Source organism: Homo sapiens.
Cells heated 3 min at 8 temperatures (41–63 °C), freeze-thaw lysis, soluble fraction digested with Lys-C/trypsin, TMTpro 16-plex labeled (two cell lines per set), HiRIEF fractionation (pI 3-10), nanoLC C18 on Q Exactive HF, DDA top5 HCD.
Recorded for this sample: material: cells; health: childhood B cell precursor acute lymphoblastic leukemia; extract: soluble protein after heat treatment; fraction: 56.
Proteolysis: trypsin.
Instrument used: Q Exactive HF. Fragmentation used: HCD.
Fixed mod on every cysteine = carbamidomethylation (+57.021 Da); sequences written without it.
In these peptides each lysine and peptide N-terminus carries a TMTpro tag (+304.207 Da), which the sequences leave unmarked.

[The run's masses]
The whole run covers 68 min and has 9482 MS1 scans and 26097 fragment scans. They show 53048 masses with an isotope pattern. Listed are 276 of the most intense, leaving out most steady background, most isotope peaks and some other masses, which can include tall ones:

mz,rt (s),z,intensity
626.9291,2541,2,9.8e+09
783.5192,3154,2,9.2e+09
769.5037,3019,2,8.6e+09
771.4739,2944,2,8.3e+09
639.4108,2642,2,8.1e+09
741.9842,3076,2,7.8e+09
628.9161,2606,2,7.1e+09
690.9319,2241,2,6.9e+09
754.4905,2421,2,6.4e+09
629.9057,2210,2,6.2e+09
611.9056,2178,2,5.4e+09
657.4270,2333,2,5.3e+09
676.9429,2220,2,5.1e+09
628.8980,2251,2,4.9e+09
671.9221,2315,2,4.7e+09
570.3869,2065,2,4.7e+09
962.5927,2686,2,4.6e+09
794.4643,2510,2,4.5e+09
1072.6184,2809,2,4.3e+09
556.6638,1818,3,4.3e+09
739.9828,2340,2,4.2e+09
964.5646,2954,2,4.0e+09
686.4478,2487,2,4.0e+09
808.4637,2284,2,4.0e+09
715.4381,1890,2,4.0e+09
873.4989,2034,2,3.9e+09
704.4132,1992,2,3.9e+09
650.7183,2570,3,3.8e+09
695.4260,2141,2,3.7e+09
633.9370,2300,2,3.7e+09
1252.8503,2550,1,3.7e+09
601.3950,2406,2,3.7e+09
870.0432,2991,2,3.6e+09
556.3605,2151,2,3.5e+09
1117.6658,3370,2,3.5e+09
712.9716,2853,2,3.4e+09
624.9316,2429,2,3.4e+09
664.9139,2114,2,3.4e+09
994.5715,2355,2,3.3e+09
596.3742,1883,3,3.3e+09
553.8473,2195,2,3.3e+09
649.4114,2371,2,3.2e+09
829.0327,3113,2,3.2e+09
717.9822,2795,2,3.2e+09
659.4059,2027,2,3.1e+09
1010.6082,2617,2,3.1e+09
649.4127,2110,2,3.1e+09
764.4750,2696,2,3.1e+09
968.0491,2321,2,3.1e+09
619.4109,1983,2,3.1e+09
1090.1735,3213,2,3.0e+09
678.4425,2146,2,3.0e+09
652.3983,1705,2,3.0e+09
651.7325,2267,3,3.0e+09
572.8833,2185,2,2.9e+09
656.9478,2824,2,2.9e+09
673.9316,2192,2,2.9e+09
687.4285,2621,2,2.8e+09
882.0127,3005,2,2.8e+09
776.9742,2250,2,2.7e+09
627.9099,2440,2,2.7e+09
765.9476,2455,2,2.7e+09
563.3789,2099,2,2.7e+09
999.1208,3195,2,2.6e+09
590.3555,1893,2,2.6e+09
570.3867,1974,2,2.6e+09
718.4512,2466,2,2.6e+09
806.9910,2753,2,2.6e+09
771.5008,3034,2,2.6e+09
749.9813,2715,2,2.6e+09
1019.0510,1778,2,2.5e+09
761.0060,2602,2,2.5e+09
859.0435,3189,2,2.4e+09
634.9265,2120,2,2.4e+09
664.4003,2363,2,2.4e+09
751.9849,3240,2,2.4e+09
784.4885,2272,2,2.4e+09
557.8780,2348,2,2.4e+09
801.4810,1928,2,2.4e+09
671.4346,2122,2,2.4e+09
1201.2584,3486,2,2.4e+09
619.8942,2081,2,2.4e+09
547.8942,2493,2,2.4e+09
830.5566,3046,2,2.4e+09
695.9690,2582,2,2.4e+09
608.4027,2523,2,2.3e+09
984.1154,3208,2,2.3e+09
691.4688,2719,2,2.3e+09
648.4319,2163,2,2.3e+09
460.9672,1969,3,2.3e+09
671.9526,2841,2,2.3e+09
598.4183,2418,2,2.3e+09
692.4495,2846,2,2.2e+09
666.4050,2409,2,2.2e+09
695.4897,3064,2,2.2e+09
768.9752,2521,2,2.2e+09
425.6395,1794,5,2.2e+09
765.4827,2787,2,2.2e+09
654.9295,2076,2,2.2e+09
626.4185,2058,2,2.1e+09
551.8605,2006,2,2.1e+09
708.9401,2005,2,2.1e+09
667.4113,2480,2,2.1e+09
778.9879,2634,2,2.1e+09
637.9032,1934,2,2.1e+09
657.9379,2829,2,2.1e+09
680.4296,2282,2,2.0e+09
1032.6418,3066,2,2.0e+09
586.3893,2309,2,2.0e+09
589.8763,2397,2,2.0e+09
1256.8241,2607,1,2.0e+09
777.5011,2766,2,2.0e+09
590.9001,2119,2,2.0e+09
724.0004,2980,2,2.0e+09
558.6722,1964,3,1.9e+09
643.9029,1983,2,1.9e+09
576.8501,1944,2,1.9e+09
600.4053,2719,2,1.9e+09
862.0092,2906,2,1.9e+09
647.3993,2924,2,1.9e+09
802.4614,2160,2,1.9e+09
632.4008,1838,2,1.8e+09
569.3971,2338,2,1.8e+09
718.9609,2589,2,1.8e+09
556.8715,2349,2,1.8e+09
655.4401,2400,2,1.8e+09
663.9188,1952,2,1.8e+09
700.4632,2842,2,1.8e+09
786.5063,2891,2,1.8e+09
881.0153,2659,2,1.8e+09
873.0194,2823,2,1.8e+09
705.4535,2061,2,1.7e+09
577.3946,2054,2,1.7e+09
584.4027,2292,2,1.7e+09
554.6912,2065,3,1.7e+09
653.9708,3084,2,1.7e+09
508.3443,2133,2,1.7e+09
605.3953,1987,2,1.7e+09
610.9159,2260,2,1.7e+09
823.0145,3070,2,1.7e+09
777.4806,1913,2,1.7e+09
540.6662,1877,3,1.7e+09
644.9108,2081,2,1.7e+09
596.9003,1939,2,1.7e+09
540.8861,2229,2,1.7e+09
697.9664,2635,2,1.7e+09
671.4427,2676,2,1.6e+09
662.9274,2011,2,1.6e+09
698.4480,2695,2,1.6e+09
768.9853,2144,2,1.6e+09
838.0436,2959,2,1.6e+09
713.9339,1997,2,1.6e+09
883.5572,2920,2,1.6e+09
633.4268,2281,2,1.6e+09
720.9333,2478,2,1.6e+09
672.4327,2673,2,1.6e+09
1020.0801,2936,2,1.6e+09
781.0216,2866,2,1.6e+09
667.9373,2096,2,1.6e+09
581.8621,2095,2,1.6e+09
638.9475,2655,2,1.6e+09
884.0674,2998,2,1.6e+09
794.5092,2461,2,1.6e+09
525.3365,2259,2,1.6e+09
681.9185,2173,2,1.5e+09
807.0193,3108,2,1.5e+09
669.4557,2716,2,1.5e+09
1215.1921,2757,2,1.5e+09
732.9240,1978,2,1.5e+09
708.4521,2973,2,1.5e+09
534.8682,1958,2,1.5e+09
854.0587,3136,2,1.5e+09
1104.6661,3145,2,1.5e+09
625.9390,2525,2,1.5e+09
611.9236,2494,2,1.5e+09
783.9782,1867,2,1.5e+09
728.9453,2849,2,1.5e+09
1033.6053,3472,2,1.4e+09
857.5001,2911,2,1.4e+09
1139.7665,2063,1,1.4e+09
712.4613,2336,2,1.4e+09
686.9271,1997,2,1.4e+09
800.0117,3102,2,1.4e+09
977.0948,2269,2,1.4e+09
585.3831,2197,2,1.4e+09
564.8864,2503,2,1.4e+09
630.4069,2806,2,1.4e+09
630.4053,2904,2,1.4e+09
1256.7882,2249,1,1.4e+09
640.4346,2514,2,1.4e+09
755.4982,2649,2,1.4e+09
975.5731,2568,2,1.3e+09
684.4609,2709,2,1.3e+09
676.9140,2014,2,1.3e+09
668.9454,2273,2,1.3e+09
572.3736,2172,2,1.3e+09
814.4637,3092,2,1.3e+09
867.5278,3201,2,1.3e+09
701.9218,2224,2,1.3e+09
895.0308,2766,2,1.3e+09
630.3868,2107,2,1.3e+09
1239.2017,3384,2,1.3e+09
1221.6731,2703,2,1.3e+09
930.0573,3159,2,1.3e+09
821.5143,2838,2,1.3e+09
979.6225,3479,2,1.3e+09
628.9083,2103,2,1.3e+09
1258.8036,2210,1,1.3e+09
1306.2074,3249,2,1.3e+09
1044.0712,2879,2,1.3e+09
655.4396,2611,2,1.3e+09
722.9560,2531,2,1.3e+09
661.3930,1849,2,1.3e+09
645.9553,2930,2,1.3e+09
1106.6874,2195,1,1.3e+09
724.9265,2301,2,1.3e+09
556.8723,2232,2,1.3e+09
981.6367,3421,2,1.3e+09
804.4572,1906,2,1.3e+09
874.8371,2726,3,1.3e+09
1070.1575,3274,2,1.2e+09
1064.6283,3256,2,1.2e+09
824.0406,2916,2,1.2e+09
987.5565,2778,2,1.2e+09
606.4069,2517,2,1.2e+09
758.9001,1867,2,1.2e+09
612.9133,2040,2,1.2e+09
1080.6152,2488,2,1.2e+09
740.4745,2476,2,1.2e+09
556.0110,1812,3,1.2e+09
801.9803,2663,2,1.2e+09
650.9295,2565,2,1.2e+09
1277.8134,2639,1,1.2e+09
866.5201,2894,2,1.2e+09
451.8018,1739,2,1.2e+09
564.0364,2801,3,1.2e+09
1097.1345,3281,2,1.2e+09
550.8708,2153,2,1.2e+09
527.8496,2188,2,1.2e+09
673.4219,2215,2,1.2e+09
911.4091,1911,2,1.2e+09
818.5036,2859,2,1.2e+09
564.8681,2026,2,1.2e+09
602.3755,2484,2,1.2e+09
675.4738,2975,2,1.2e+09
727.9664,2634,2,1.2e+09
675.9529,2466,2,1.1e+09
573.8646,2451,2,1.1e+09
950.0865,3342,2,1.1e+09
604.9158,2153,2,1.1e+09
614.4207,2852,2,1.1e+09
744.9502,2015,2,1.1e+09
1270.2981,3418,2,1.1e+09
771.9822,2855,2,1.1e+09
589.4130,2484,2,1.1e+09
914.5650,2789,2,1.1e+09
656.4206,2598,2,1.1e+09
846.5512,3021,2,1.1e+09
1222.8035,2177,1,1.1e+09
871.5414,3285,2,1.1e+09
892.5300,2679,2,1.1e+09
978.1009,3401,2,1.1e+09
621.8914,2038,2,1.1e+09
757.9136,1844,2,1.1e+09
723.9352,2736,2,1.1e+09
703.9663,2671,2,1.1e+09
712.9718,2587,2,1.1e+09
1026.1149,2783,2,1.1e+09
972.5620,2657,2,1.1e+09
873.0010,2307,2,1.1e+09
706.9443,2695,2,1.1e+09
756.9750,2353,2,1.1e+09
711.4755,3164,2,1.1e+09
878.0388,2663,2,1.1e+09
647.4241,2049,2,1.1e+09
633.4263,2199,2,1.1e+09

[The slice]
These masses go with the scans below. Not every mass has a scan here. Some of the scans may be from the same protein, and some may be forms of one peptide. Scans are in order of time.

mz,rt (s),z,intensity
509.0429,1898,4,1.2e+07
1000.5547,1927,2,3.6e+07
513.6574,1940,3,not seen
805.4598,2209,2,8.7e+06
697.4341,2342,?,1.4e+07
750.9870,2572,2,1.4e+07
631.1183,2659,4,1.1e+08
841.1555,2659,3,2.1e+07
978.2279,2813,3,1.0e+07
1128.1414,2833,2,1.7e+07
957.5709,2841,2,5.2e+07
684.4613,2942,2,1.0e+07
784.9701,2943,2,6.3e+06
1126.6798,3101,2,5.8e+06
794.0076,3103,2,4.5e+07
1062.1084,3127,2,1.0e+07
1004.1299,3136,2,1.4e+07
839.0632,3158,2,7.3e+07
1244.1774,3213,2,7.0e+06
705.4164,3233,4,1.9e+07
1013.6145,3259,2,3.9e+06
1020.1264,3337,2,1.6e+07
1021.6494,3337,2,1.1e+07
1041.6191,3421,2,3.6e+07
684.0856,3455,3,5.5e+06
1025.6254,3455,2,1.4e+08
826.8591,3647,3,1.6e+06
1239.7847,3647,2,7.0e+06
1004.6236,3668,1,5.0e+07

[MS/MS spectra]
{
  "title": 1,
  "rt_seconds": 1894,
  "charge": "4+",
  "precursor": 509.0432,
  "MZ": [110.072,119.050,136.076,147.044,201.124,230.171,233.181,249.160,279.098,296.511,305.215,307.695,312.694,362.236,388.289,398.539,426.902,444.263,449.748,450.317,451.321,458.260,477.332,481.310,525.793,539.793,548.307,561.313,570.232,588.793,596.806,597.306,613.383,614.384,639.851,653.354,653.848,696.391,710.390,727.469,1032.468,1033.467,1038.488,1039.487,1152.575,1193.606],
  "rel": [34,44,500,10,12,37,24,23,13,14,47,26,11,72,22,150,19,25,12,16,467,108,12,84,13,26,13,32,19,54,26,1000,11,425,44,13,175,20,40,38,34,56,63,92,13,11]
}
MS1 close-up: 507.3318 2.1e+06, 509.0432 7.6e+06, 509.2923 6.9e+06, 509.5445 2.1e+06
Putative peptide: YRPGHYDILYK (confidence 99%)
From: Ubiquitin thioesterase OTUB1 (OTUB1, Q96FW1)
Peak annotations:
110.072: imm. H
136.076: imm. Y
279.098: internal YD
305.215: whole tag
307.695: y2^2+
312.694: b2^2+
398.539: b7^3+
449.748: b5-NH3^2+
451.321: y1
458.260: b5^2+
539.793: b6^2+
570.232: internal PGHYD
588.793: b7-NH3^2+
597.306: b7^2+
614.384: y2
653.848: b8^2+
696.391: y9-H2O^2+
710.390: b9^2+
727.469: y3
1193.606: b7

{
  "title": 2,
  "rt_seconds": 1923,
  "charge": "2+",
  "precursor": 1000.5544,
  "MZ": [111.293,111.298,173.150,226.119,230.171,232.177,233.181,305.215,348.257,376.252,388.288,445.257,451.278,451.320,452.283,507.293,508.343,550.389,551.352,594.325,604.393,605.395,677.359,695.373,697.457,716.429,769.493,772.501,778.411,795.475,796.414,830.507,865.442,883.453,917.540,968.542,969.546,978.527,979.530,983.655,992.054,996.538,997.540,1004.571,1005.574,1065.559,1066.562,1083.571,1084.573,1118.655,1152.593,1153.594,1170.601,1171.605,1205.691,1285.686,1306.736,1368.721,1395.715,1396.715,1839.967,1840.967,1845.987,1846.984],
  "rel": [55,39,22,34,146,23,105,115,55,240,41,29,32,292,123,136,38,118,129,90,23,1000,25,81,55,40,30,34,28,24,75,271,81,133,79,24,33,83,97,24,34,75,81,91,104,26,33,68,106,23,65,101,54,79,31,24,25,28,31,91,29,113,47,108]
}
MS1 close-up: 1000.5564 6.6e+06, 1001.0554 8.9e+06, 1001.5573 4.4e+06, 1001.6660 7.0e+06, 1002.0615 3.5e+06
Putative peptide: AMSTTSISSPQPGK (confidence 99%)
From: Drebrin-like protein (DBNL, Q9UJU6)
Peak annotations:
226.119: internal PQ
305.215: whole tag
348.257: a1
376.252: b1
451.320: y1
507.293: b2
508.343: y2
594.325: b3
605.395: y3
677.359: b4-H2O
695.373: b4
716.429: y4-NH3
778.411: b5-H2O
796.414: b5
830.507: y5
865.442: b6-H2O
883.453: b6
917.540: y6
968.542: a7
978.527: b7-H2O
979.530: b7-H2O 13C
996.538: b7
997.540: b7 13C
1004.571: y7
1005.574: y7 13C
1065.559: b8-H2O
1066.562: b8-H2O 13C
1083.571: b8
1152.593: b9-H2O
1170.601: b9
1395.715: b11

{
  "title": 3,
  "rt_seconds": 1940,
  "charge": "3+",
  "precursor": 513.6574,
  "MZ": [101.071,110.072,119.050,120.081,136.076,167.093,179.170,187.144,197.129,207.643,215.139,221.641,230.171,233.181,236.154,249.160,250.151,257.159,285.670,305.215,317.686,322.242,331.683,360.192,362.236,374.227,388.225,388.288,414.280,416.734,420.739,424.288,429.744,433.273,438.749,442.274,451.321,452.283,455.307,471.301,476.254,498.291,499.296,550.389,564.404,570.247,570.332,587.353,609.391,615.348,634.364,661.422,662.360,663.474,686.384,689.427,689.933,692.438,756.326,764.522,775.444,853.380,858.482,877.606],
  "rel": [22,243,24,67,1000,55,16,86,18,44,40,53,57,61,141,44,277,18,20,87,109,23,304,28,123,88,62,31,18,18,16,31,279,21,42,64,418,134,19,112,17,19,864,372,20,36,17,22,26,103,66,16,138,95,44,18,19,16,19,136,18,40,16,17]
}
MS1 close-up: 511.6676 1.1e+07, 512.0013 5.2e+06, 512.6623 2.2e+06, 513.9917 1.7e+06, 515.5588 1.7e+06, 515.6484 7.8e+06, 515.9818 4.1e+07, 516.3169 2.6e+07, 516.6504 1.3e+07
Putative peptide: GHYITIVK (confidence 99%)
From: Ubiquitin carboxyl-terminal hydrolase 46 (USP46, P62068)
Peak annotations:
110.072: imm. H
136.076: imm. Y
187.144: internal IT-CO
197.129: internal IT-H2O
215.139: internal IT
250.151: b2^2+
305.215: whole tag
331.683: b3^2+
362.236: b1
388.225: b4^2+
429.744: b5-H2O^2+
438.749: b5^2+
451.321: y1
471.301: a2
499.296: b2
550.389: y2
634.364: a3
662.360: b3
663.474: y3
764.522: y4
775.444: b4
858.482: b5-H2O
877.606: y5

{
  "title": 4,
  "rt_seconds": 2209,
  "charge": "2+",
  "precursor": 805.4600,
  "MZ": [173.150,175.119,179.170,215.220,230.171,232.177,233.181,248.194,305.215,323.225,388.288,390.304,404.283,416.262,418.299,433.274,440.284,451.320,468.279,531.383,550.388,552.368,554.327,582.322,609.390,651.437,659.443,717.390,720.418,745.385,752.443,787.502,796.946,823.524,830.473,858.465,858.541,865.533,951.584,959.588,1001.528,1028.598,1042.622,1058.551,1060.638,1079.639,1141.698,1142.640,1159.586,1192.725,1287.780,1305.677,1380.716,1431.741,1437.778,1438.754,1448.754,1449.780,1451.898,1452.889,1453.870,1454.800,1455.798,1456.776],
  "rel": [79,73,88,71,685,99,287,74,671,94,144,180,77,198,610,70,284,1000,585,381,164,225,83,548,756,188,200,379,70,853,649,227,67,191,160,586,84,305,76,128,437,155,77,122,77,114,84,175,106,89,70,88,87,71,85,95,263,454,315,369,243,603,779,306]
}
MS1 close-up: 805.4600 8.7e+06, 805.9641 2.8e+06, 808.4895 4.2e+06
Putative peptide: YNYIE[+14.0157]GTK (confidence 90%)
From: Cytosolic non-specific dipeptidase (CNDP2, Q96KP4)
Peak annotations:
305.215: whole tag
433.274: y5^2+
440.284: a1
451.320: y1
468.279: b1
552.368: y2
554.327: a2
582.322: b2
609.390: y3
717.390: a3
745.385: b3
752.443: y4
796.946: precursor-NH3^2+
830.473: a4
858.465: b4
865.533: y5
1001.528: b5
1028.598: y6
1058.551: b6
1142.640: y7

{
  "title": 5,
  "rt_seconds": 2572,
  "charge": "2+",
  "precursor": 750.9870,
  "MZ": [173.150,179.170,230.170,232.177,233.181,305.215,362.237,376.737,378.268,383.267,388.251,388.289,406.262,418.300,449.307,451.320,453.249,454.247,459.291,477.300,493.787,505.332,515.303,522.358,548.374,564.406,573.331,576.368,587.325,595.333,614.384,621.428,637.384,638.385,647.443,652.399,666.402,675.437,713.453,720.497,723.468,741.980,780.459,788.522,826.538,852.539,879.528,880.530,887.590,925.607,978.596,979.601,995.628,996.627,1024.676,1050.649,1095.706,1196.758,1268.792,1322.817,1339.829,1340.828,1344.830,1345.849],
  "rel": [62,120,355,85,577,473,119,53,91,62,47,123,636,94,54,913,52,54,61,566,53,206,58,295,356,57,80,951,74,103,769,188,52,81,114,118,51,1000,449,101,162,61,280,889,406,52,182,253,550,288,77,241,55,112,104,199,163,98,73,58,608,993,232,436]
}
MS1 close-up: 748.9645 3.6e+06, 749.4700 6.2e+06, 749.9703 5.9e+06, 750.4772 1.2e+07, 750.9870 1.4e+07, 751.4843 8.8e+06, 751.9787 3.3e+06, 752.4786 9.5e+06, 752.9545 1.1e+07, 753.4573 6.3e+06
Putative peptide: TAVVLVYK (confidence 99%)
From: Rho guanine nucleotide exchange factor TIAM1 (TIAM1, Q13009)
Peak annotations:
305.215: whole tag
378.268: a1
383.267: internal AVVL
406.262: b1
449.307: a2
451.320: y1
459.291: b2-H2O
477.300: b2
548.374: a3
576.368: b3
614.384: y2
647.443: a4
675.437: b4
713.453: y3
741.980: precursor-H2O^2+
788.522: b5
826.538: y4
887.590: b6
925.607: y5
1024.676: y6
1050.649: b7
1095.706: y7

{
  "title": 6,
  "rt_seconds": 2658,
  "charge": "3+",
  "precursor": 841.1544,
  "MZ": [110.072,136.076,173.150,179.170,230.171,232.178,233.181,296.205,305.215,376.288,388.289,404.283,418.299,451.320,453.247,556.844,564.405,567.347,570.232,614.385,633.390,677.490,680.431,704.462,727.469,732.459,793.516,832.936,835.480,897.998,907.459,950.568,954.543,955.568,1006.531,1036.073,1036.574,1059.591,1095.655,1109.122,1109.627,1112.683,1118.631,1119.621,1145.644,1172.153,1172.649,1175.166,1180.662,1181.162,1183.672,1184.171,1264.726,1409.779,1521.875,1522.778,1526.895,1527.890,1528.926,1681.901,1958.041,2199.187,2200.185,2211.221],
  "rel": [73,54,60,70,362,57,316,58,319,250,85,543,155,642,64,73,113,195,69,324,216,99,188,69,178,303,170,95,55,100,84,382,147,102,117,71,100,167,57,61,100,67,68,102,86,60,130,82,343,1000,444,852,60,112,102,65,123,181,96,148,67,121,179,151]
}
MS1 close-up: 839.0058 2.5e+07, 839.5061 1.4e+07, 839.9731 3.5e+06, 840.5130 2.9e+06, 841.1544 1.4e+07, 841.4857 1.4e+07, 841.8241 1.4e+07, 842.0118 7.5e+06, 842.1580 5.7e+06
Compared with scan 1, the neutral mass is about 488.30 Da heavier. The peaks in common include that scan's y1, y2 and y3. Shifted by that mass, divided by the ion's charge: that scan's b2^2+ to 556.844 (b6^2+ here), b7 to 1681.901 (b11 here), b8^2+ to 897.998 (b12^2+ here), b9^2+ to 954.543 (b13^2+ here).
Putative peptide: VYLLYRPGHYDILYK (confidence 99%)
From: Ubiquitin thioesterase OTUB1 (OTUB1, Q96FW1)
Peak annotations:
110.072: imm. H
136.076: imm. Y
305.215: whole tag
376.288: a1
404.283: b1
451.320: y1
556.844: b6^2+
567.347: b2
570.232: internal PGHYD
614.385: y2
680.431: b3
727.469: y3
793.516: b4
832.936: b11-NH3^2+
835.480: precursor-NH3^3+
897.998: b12^2+
954.543: b13^2+
1036.073: b14^2+
1036.574: b14^2+ 13C
1059.591: y14^2+
1095.655: b6-NH3
1112.683: b6
1409.779: y9
1681.901: b11

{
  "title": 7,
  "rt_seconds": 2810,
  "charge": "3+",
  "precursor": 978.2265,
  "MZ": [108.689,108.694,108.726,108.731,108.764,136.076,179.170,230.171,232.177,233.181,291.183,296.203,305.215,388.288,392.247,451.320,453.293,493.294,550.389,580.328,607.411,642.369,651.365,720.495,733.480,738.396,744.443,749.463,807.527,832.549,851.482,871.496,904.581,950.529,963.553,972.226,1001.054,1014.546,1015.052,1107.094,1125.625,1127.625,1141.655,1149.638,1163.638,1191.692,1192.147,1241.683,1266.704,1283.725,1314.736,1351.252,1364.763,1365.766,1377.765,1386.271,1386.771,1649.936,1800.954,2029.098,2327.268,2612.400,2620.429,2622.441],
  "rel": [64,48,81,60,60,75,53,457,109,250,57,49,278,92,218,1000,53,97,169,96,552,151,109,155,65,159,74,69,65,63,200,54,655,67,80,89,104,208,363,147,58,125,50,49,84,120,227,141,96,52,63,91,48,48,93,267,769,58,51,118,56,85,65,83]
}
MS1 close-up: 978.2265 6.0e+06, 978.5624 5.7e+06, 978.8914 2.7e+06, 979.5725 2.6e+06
Putative peptide: STSASLYIRPTFIGTEPSLGVK (confidence 99%)
From: Branched-chain-amino-acid aminotransferase, cytosolic (BCAT1, P54687)
Peak annotations:
136.076: imm. Y
305.215: whole tag
392.247: b1
451.320: y1
493.294: b2
550.389: y2
580.328: b3
607.411: y3
642.369: b9^2+
651.365: b4
720.495: y4
738.396: b5
807.527: y5
851.482: b6
871.496: b13^2+
904.581: y6
950.529: b15^2+
972.226: precursor-H2O^3+
1014.546: b7
1015.052: b16^2+
1107.094: b18^2+
1127.625: b8
1141.655: y18^2+
1163.638: b19^2+
1191.692: y9
1192.147: b20^2+
1241.683: b21^2+
1266.704: b9-NH3
1283.725: b9
1649.936: y13
2029.098: b16

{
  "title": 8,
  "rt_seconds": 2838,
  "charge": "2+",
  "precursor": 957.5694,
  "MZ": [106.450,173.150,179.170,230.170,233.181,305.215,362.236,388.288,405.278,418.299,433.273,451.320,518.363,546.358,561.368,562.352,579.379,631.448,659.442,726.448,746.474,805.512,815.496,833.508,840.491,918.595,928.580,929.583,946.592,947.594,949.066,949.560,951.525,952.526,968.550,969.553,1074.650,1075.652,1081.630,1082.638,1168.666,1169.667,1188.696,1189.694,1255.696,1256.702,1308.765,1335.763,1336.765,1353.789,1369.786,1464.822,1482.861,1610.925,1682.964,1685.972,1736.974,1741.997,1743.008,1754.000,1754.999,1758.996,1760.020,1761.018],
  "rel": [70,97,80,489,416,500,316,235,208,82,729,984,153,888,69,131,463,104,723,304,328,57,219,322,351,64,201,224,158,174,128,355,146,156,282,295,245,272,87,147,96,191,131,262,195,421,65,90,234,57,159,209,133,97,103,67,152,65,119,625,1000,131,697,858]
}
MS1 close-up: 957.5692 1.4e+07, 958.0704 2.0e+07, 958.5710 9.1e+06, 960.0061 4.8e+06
Putative peptide: GALLSSIQNFQK (confidence 99%)
From: PX domain-containing protein kinase-like protein (PXK, Q7Z7A4)
Peak annotations:
305.215: whole tag
362.236: b1
405.278: a2
433.273: b2
451.320: y1
518.363: a3
546.358: b3
561.368: y2-H2O
562.352: y2-NH3
579.379: y2
631.448: a4
659.442: b4
726.448: y3
746.474: b5
805.512: a6
815.496: b6-H2O
833.508: b6
840.491: y4
918.595: a7
928.580: b7-H2O
929.583: b7-H2O 13C
946.592: b7
947.594: b7 13C
949.066: precursor-NH3^2+
951.525: y5-NH3
952.526: y5-NH3 13C
968.550: y5
969.553: y5 13C
1074.650: b8
1075.652: b8 13C
1081.630: y6
1168.666: y7
1188.696: b9
1255.696: y8
1335.763: b10

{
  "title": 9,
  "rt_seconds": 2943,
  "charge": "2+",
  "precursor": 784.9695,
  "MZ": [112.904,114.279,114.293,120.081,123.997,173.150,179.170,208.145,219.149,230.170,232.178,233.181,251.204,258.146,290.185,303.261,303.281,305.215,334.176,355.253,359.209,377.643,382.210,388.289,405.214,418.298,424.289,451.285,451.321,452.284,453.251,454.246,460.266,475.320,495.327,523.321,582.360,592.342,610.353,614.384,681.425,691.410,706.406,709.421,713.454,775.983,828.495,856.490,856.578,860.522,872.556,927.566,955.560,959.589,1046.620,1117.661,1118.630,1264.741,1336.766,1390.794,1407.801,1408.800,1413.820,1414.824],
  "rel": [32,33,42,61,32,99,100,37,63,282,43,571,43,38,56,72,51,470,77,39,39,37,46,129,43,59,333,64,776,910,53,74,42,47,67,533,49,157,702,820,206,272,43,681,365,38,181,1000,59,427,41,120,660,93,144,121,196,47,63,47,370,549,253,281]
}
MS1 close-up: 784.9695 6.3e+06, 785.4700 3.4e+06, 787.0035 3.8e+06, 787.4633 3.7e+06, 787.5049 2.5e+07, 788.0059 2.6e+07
Putative peptide: FASVFVYK (confidence 99%)
From: Protein-associating with the carboxyl-terminal domain of ezrin (SCYL3, Q8IZE3)
Peak annotations:
120.081: imm. F
258.146: internal ASV
305.215: whole tag
334.176: internal SVF
405.214: internal ASVF
424.289: a1
451.321: y1
452.284: b1
495.327: a2
523.321: b2
582.360: a3
592.342: b3-H2O
610.353: b3
614.384: y2
681.425: a4
691.410: b4-H2O
709.421: b4
713.454: y3
828.495: a5
856.490: b5
860.522: y4
927.566: a6
955.560: b6
959.589: y5
1046.620: y6
1117.661: y7
1118.630: b7

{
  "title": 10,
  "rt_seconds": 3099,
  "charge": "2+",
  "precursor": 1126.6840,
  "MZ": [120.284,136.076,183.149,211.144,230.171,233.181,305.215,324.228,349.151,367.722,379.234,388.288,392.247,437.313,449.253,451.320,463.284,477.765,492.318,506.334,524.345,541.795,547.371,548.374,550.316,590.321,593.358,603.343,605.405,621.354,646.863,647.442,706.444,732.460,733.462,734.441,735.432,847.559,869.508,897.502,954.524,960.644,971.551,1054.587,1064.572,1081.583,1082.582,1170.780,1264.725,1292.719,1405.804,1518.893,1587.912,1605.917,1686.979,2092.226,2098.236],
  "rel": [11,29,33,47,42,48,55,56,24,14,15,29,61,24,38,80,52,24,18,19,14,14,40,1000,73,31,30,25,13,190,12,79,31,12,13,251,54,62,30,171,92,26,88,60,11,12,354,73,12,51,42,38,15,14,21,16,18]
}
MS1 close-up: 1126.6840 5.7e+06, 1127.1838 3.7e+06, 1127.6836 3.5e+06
Putative peptide: SASALYGQPLLLSVPK (confidence 99%)
From: Ubiquitin carboxyl-terminal hydrolase 4 (USP4, Q13107)
Peak annotations:
136.076: imm. Y
183.149: internal PL-CO
211.144: internal PL
305.215: whole tag
324.228: internal PLL
349.151: internal YGQ
392.247: b1
437.313: internal PLLL
451.320: y1
463.284: b2
524.345: internal PLLLS
548.374: y2
550.316: b3
593.358: a4
603.343: b4-H2O
621.354: b4
647.442: y3
706.444: a5
734.441: b5
847.559: y5
869.508: a6
897.502: b6
954.524: b7
960.644: y6
1054.587: a8
1064.572: b8-H2O
1082.582: b8
1170.780: y8
1264.725: a10
1292.719: b10
1405.804: b11
1518.893: b12
1587.912: b13-H2O
1605.917: b13
1686.979: b14-H2O

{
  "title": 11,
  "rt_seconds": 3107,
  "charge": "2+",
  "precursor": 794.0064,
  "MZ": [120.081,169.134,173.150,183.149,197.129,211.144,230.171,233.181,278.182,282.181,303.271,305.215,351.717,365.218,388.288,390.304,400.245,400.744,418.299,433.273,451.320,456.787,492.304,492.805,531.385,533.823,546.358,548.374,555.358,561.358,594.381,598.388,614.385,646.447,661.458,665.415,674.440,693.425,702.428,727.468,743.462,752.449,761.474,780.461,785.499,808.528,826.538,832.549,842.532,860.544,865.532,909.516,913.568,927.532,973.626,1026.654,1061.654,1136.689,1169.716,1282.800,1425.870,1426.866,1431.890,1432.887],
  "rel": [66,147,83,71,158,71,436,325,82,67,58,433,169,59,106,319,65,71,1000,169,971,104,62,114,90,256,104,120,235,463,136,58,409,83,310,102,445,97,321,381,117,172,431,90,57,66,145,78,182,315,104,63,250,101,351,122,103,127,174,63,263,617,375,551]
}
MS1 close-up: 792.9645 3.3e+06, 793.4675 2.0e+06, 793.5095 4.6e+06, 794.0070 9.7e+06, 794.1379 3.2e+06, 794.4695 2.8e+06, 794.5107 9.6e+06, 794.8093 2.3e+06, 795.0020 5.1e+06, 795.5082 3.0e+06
Putative peptide: LE[+14.0157]LSVLYK (confidence 90%)
From: Ubiquitin thioesterase OTUB1 (OTUB1, Q96FW1)
Peak annotations:
305.215: whole tag
390.304: a1
418.299: b1
451.320: y1
561.358: b2
614.385: y2
646.447: a3
674.440: b3
727.468: y3
743.462: b4-H2O
761.474: b4
785.499: precursor-NH3^2+
808.528: y4-H2O
826.538: y4
832.549: a5
842.532: b5-H2O
860.544: b5
913.568: y5
973.626: b6
1026.654: y6
1136.689: b7
1169.716: y7

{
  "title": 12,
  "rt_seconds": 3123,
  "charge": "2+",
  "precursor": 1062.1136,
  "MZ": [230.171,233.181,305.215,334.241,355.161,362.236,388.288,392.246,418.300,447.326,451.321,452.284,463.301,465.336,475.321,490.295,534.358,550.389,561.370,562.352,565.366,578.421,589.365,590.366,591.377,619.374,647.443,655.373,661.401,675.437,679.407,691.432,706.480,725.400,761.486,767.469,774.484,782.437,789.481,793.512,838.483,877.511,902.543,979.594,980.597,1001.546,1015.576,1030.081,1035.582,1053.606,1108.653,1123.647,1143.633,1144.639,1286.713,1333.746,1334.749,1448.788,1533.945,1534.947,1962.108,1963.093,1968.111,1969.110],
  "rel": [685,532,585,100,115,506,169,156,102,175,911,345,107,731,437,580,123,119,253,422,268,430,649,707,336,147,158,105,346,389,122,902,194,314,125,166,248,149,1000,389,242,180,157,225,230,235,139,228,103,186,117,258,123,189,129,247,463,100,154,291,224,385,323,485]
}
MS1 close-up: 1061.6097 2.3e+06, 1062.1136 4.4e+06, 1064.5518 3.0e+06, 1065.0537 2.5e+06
Putative peptide: WVAIQSVSAWPE[+14.0157]K (confidence 85%)
From: Cytosolic non-specific dipeptidase (CNDP2, Q96KP4)
Peak annotations:
305.215: whole tag
451.321: y1
463.301: a1
590.366: b2
661.401: b3
691.432: y3
774.484: b4
877.511: y4
902.543: b5
1035.582: y6
1053.606: precursor-NH3^2+

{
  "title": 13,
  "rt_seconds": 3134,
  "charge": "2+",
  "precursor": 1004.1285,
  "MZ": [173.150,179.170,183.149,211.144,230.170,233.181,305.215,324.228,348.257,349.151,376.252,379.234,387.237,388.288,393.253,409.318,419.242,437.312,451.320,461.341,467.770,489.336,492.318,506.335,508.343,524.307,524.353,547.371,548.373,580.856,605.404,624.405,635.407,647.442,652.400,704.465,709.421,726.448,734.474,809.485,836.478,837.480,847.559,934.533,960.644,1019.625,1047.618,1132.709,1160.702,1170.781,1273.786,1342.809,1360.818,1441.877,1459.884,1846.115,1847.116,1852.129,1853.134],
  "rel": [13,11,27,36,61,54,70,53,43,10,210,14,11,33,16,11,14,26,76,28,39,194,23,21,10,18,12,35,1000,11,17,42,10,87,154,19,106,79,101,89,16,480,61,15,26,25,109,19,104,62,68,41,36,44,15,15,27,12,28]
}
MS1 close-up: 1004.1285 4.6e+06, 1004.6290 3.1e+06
Compared with scan 10, the neutral mass is about 245.11 Da lighter. The peaks in common include that scan's y1, y2, y3, y5, y6 and y8. Moved by the same mass: that scan's b4 to 376.252 (b1 here), b5 to 489.336 (b2 here), b6 to 652.400 (b3 here), b7 to 709.421 (b4 here), b8 to 837.480 (b5 here).
Putative peptide: ALYGQPLLLSVPK (confidence 99%)
From: Ubiquitin carboxyl-terminal hydrolase 4 (USP4, Q13107)
Peak annotations:
183.149: internal PL-CO
211.144: internal PL
305.215: whole tag
324.228: internal PLL
348.257: a1
349.151: internal YGQ
376.252: b1
437.312: internal PLLL
451.320: y1
461.341: a2
489.336: b2
548.373: y2
624.405: a3
647.442: y3
652.400: b3
709.421: b4
734.474: y4
809.485: a5
837.480: b5
847.559: y5
934.533: b6
960.644: y6
1019.625: a7
1047.618: b7
1132.709: a8
1160.702: b8
1170.781: y8
1273.786: b9
1342.809: b10-H2O
1360.818: b10
1441.877: b11-H2O
1459.884: b11

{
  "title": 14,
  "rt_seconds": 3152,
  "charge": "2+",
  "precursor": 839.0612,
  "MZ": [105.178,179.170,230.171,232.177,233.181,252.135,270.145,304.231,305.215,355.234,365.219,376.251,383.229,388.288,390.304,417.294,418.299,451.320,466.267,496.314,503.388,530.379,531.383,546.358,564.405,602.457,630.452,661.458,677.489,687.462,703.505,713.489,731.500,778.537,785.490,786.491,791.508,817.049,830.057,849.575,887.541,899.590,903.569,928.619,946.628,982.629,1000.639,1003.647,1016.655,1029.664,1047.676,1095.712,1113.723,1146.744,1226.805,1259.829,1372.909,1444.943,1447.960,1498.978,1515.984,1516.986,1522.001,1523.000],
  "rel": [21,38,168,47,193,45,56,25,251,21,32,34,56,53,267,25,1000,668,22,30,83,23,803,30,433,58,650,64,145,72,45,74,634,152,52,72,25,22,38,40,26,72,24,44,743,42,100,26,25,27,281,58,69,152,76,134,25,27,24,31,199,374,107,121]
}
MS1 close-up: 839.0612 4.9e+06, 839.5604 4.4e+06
Putative peptide: LIVTPATILK (confidence 99%)
From: Branched-chain-amino-acid aminotransferase, cytosolic (BCAT1, P54687)
Peak annotations:
252.135: internal TPA-H2O
270.145: internal TPA
305.215: whole tag
383.229: internal PATI
390.304: a1
418.299: b1
451.320: y1
496.314: internal PATIL
503.388: a2
531.383: b2
564.405: y2
602.457: a3
630.452: b3
677.489: y3
703.505: a4
713.489: b4-H2O
731.500: b4
778.537: y4
830.057: precursor-H2O^2+
849.575: y5
899.590: b6
928.619: y6-H2O
946.628: y6
982.629: b7-H2O
1000.639: b7
1029.664: y7-H2O
1047.676: y7
1095.712: b8-H2O
1113.723: b8
1146.744: y8
1226.805: b9
1259.829: y9

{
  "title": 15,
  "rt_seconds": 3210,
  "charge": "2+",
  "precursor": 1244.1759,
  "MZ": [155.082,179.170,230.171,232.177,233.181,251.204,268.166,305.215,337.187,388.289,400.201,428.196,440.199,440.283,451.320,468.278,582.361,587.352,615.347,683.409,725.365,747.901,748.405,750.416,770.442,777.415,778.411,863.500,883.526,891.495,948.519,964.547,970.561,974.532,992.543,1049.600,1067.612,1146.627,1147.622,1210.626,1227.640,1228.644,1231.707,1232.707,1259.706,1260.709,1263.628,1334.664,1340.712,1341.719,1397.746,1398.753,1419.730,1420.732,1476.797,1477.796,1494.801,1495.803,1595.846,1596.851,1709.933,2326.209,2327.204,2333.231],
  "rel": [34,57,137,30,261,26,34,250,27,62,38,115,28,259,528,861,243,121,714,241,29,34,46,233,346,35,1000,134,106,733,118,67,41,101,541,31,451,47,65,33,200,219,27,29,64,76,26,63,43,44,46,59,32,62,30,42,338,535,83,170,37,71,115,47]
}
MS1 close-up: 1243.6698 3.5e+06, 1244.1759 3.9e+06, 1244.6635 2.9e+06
Putative peptide: YFYITPGICPSLSTMK selected as M+1 (confidence 99%)
From: PAX-interacting protein 1 (PAXIP1, Q6ZW49)
Peak annotations:
155.082: internal PG
268.166: internal PGI
305.215: whole tag
428.196: internal PGIC
440.283: a1
451.320: y1
468.278: b1
582.361: y2
587.352: a2
615.347: b2
683.409: y3
747.901: y11^2+
748.405: y11^2+ 13C
750.416: a3
770.442: y4
778.411: b3
863.500: a4
883.526: y5
891.495: b4
964.547: a5
970.561: y6
974.532: b5-H2O
992.543: b5
1049.600: y7-H2O
1067.612: y7
1146.627: b7
1147.622: b7 13C
1210.626: y8-NH3
1227.640: y8
1228.644: y8 13C
1231.707: a8
1232.707: a8 13C
1259.706: b8
1260.709: b8 13C
1397.746: y10
1398.753: y10 13C
1419.730: b9
1420.732: b9 13C
1476.797: y11-H2O
1477.796: y11-H2O 13C
1494.801: y11
1495.803: y11 13C
1595.846: y12
1596.851: y12 13C

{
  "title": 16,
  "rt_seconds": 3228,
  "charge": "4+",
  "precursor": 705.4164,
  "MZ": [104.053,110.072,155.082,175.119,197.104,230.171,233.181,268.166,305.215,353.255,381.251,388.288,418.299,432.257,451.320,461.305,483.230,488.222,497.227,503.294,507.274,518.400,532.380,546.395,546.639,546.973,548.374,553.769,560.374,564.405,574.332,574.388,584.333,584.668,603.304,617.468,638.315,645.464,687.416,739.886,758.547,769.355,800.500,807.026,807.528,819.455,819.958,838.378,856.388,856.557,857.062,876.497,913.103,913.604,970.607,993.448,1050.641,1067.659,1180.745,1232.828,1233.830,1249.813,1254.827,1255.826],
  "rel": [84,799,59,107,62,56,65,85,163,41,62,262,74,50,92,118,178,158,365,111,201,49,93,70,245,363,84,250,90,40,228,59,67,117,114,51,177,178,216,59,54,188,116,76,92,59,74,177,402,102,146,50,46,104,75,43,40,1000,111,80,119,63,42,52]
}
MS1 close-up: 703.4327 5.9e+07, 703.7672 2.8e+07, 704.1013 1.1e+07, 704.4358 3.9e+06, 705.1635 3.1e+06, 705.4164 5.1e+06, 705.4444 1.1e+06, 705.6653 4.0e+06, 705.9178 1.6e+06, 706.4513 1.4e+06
Putative peptide: SDMMSHLVKIPGIIIAASAVR selected as M+1 (confidence 99%)
From: DNA replication licensing factor MCM5 (MCM5, P33992)
Peak annotations:
104.053: imm. M
110.072: imm. H
155.082: internal PG
175.119: y1
268.166: internal IPG
305.215: whole tag
381.251: internal IPGI
432.257: y4
488.222: b6-H2O^2+
497.227: b6^2+
503.294: y5
507.274: b2
518.400: internal KI-CO
532.380: internal VK
546.395: internal KI
546.639: b9^3+
546.973: b9^3+ 13C
553.769: b7^2+
574.332: y6
584.333: b10^3+
584.668: b10^3+ 13C
603.304: b8^2+
638.315: b3
645.464: internal LVK
687.416: y7
758.547: internal LVKI
769.355: b4
800.500: y8
807.026: y13^2+
807.528: y13^2+ 13C
819.455: b9^2+
819.958: b9^2+ 13C
838.378: b5-H2O
856.388: b5
856.557: y14^2+
857.062: y14^2+ 13C
913.103: y15^2+
913.604: y15^2+ 13C
970.607: y10
993.448: b6
1050.641: y11-NH3
1067.659: y11
1180.745: y12

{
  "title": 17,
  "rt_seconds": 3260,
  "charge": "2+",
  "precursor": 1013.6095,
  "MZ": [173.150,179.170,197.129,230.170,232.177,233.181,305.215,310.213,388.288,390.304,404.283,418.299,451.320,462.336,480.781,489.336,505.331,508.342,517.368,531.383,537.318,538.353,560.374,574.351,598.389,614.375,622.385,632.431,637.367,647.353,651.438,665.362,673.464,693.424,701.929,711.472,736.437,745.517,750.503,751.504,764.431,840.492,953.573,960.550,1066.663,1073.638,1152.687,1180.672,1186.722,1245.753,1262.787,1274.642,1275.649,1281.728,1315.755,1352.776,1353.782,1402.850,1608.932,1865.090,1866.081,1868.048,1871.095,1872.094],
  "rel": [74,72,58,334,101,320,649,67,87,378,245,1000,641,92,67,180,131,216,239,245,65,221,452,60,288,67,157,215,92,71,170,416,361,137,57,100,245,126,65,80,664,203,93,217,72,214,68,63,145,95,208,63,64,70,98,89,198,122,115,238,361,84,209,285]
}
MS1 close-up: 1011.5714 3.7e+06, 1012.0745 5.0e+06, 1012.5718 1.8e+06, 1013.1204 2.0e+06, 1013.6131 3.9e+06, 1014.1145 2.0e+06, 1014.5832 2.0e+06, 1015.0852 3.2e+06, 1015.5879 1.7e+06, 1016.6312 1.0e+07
Putative peptide: LAALPN[+0.9840]VYEVISK (confidence 85%)
From: DNA replication licensing factor MCM5 (MCM5, P33992)
Peak annotations:
305.215: whole tag
390.304: a1
418.299: b1
451.320: y1
489.336: b2
538.353: y2
560.374: b3
651.438: y3
673.464: b4
750.503: y4
1608.932: y12

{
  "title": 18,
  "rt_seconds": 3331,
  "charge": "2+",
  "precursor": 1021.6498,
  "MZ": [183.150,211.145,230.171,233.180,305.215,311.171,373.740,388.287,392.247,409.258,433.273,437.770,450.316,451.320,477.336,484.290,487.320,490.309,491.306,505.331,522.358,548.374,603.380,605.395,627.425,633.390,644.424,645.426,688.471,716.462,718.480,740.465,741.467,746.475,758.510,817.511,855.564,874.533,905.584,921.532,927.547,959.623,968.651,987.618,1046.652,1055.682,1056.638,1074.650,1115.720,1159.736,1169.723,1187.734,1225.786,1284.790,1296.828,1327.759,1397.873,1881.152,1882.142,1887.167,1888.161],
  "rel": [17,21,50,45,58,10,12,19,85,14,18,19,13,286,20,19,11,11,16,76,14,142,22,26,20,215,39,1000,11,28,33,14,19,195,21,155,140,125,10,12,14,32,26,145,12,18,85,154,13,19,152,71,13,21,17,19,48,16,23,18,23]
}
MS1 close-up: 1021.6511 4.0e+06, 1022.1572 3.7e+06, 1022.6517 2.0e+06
Putative peptide: SLQIAGLSLPLPPK (confidence 99%)
From: PX domain-containing protein kinase-like protein (PXK, Q7Z7A4)
Peak annotations:
183.150: internal LP-CO
211.145: internal LP
305.215: whole tag
392.247: b1
451.320: y1
477.336: a2
487.320: b2-H2O
505.331: b2
548.374: y2
605.395: a3
633.390: b3
645.426: y3
718.480: a4
746.475: b4
758.510: y4
817.511: b5
855.564: y5
874.533: b6
959.623: a7
968.651: y6
987.618: b7
1046.652: a8
1055.682: y7
1056.638: b8-H2O
1074.650: b8
1159.736: a9
1169.723: b9-H2O
1187.734: b9
1225.786: y9
1284.790: b10
1296.828: y10
1397.873: b11

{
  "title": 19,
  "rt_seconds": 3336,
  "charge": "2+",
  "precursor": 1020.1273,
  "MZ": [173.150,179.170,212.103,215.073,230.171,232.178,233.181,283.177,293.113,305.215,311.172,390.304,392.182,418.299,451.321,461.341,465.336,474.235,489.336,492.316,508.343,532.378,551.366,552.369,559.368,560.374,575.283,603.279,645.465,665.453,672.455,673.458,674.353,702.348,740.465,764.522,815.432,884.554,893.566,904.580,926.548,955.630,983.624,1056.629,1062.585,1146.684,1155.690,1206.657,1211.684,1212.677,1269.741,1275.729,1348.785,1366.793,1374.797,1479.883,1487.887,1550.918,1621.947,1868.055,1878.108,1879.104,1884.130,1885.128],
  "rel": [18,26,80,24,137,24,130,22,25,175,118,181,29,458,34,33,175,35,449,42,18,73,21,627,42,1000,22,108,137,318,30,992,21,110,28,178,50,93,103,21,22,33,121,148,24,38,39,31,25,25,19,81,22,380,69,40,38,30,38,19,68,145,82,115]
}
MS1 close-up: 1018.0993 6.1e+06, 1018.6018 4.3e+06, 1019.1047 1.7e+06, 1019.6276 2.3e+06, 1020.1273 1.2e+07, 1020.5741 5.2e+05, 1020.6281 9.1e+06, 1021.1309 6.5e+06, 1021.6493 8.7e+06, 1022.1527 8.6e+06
Putative peptide: none found

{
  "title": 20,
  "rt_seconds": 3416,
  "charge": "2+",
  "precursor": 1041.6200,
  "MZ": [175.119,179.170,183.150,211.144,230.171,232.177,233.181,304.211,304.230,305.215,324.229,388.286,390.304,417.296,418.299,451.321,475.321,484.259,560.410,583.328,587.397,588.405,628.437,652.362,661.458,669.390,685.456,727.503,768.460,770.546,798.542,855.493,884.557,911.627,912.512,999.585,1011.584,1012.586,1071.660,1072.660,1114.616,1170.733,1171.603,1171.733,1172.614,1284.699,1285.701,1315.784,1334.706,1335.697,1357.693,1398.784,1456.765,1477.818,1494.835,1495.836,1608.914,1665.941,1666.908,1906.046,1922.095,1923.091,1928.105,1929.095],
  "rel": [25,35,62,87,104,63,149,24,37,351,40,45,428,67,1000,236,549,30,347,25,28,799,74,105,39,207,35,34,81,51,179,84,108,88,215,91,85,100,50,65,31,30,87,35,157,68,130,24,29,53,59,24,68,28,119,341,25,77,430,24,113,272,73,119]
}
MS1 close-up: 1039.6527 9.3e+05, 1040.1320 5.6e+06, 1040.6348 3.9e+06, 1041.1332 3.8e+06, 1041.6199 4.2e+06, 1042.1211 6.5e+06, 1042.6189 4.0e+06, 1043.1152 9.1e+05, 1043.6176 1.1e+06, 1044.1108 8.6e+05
Putative peptide: IGLPILCVGSVW[+31.9898]K (confidence 90%)
From: N-acetyl-D-glucosamine kinase (NAGK, Q9UJ70)
Peak annotations:
183.150: internal LP-CO
211.144: internal LP
305.215: whole tag
324.229: internal LPI
390.304: a1
418.299: b1
451.321: y1
475.321: b2
484.259: internal PILC
560.410: a3
583.328: internal PILCV
588.405: b3
652.362: y2-NH3
669.390: y2
685.456: b4
768.460: y3
770.546: a5
798.542: b5
855.493: y4
911.627: b6
912.512: y5
1011.584: y6
1012.586: y6 13C
1071.660: b7
1072.660: b7 13C
1170.733: b8
1171.603: y7
1171.733: b8 13C
1284.699: y8
1477.818: y10-NH3
1494.835: y10

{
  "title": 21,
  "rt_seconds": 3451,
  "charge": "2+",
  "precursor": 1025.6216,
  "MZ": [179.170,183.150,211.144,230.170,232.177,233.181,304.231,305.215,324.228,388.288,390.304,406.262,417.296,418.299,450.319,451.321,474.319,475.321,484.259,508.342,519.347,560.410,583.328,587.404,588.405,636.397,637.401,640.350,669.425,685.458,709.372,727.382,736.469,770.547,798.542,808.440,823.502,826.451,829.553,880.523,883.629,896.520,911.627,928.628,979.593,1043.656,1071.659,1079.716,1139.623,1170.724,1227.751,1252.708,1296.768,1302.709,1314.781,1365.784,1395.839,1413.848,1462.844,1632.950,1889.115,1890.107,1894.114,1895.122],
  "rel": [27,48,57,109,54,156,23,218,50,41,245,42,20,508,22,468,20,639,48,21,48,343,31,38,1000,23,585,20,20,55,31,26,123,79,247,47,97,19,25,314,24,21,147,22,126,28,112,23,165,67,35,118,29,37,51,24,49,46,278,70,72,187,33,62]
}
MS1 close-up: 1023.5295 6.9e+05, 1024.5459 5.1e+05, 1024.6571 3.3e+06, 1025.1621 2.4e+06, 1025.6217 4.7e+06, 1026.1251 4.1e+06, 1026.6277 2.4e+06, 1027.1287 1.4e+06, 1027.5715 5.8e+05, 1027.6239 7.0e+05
Compared with scan 20, the neutral mass is about 32.00 Da lighter. The peaks in common include scan 20's b2, b3, b4, b5, b6, b7, b8 and y1. Shifted by that mass: scan 20's y2 to 637.401, y3 to 736.469, y4 to 823.502, y5 to 880.523, y6 to 979.593.
Putative peptide: IGLPILCVGSVWK (confidence 99%)
From: N-acetyl-D-glucosamine kinase (NAGK, Q9UJ70)
Peak annotations:
183.150: internal LP-CO
211.144: internal LP
305.215: whole tag
324.228: internal LPI
390.304: a1
418.299: b1
451.321: y1
475.321: b2
484.259: internal PILC
560.410: a3
583.328: internal PILCV
588.405: b3
637.401: y2
640.350: internal PILCVG
685.458: b4
736.469: y3
770.547: a5
798.542: b5
823.502: y4
880.523: y5
883.629: a6
911.627: b6
979.593: y6
1043.656: a7
1071.659: b7
1139.623: y7
1170.724: b8
1227.751: b9
1252.708: y8
1296.768: b10-H2O
1314.781: b10
1365.784: y9
1395.839: b11-H2O
1413.848: b11
1462.844: y10
1632.950: y12

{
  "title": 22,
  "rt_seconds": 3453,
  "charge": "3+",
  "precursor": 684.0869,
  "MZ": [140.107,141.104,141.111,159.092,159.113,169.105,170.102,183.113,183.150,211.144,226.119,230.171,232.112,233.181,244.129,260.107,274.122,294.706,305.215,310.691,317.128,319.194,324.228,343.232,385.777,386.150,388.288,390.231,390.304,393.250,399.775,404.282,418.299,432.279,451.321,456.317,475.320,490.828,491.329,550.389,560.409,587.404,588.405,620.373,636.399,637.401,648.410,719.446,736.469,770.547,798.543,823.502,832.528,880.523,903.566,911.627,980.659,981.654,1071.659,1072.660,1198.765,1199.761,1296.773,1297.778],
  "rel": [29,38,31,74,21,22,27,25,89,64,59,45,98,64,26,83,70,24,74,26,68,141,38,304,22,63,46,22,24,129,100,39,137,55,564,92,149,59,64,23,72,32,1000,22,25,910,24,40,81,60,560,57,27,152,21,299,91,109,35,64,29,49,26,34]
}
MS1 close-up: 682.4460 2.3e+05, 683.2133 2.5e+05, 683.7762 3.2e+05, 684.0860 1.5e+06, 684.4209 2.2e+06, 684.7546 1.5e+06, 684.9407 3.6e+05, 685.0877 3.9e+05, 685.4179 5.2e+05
Same neutral mass as scan 21, at another charge and at about the same time. Shared peaks include that scan's b5, b6, b7, y1, y2, y3, y4 and y5.
Putative peptide: IGLPILCVGSVWK (confidence 99%)
From: N-acetyl-D-glucosamine kinase (NAGK, Q9UJ70)
Peak annotations:
159.092: imm. W
183.150: internal LP-CO
211.144: internal LP
226.119: internal VGS-H2O
232.112: internal CV-CO
244.129: internal VGS
260.107: internal CV
274.122: internal LC
305.215: whole tag
310.691: y2-NH3^2+
317.128: internal CVG
324.228: internal LPI
390.304: a1
418.299: b1
451.321: y1
475.320: b2
560.409: a3
588.405: b3
620.373: y2-NH3
637.401: y2
719.446: y3-NH3
736.469: y3
770.547: a5
798.543: b5
823.502: y4
880.523: y5
911.627: b6
1071.659: b7
1296.773: b10-H2O
1297.778: b10-H2O 13C

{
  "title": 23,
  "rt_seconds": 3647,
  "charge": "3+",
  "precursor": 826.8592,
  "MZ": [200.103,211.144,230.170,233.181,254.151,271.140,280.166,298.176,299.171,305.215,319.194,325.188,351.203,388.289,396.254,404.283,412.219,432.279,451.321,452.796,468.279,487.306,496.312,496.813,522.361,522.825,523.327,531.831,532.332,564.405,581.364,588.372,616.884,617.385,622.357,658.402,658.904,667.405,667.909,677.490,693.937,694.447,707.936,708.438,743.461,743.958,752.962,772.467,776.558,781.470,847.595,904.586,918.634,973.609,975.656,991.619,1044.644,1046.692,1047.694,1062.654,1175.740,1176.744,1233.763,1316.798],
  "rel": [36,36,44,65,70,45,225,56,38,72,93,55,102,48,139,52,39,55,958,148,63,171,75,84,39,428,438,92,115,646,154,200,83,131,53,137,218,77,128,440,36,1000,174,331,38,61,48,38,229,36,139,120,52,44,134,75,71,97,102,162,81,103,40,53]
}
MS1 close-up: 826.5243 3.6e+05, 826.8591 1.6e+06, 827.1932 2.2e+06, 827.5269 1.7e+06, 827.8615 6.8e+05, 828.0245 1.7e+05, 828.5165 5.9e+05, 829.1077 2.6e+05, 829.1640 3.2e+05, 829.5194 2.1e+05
Putative peptide: YLLPLSALGTVAGAAVLLK (confidence 99%)
From: Retinol dehydrogenase 13 (RDH13, Q8NBN7)
Peak annotations:
200.103: internal AGA
211.144: internal LP
271.140: internal AGAA
280.166: internal PLS-H2O
298.176: internal PLS
299.171: internal VAGA
305.215: whole tag
451.321: y1
468.279: b1
564.405: y2
581.364: b2
677.490: y3
694.447: b3
776.558: y4
847.595: y5
904.586: b5
918.634: y6
973.609: b6-H2O
975.656: y7
991.619: b6
1044.644: b7-H2O
1046.692: y8
1047.694: y8 13C
1062.654: b7
1175.740: b8
1176.744: b8 13C

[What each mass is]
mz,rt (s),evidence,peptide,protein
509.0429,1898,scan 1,YRPGHYDILYK,OTUB1
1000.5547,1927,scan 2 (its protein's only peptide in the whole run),AMSTTSISSPQPGK,DBNL (rests on one peptide)
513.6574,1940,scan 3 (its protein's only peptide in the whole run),GHYITIVK,USP46 (rests on one peptide)
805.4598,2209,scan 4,YNYIE[+14.0157]GTK,CNDP2
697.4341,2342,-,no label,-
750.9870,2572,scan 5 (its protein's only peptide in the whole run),TAVVLVYK,TIAM1 (rests on one peptide)
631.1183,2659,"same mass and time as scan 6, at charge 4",VYLLYRPGHYDILYK,OTUB1
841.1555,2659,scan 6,VYLLYRPGHYDILYK,OTUB1
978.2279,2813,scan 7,STSASLYIRPTFIGTEPSLGVK,BCAT1
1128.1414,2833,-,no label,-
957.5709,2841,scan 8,GALLSSIQNFQK,PXK
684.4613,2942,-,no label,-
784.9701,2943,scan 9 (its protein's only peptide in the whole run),FASVFVYK,SCYL3 (rests on one peptide)
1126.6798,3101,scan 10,SASALYGQPLLLSVPK,USP4
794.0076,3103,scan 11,LE[+14.0157]LSVLYK,OTUB1
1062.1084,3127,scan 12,WVAIQSVSAWPE[+14.0157]K,CNDP2
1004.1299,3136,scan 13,ALYGQPLLLSVPK,USP4
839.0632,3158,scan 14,LIVTPATILK,BCAT1
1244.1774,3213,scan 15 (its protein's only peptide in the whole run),YFYITPGICPSLSTMK selected as M+1,PAXIP1 (rests on one peptide)
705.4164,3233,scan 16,SDMMSHLVKIPGIIIAASAVR selected as M+1,MCM5
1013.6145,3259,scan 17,LAALPN[+0.9840]VYEVISK,MCM5
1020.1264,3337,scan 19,no label,-
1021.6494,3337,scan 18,SLQIAGLSLPLPPK,PXK
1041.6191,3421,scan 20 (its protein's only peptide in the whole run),IGLPILCVGSVW[+31.9898]K,NAGK (rests on one peptide)
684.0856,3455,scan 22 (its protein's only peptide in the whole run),IGLPILCVGSVWK,NAGK (rests on one peptide)
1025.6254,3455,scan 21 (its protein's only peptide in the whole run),IGLPILCVGSVWK,NAGK (rests on one peptide)
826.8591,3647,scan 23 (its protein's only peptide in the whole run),YLLPLSALGTVAGAAVLLK,RDH13 (rests on one peptide)
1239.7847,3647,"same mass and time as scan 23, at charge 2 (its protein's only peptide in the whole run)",YLLPLSALGTVAGAAVLLK,RDH13 (rests on one peptide)
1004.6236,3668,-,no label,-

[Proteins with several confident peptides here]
- Scans 1, 6 and 11: 3 peptides of Ubiquitin thioesterase OTUB1 (OTUB1, Q96FW1). These scans cover residues 52-59 and 257-271 of its 271 residues.
- Scans 4 and 12: 2 peptides of Cytosolic non-specific dipeptidase (CNDP2, Q96KP4). These scans cover residues 25-37 and 454-461 of its 475 residues.
- Scans 7 and 14: 2 peptides of Branched-chain-amino-acid aminotransferase, cytosolic (BCAT1, P54687). These scans cover residues 30-39 and 155-176 of its 386 residues.
- Scans 8 and 18: 2 peptides of PX domain-containing protein kinase-like protein (PXK, Q7Z7A4). These scans cover residues 65-78 and 550-561 of its 578 residues.
- Scans 10 and 13: 2 peptides of Ubiquitin carboxyl-terminal hydrolase 4 (USP4, Q13107). These scans cover residues 596-611 of its 963 residues.
- Scans 16 and 17: 2 peptides of DNA replication licensing factor MCM5 (MCM5, P33992). These scans cover residues 142-162 and 325-337 of its 734 residues.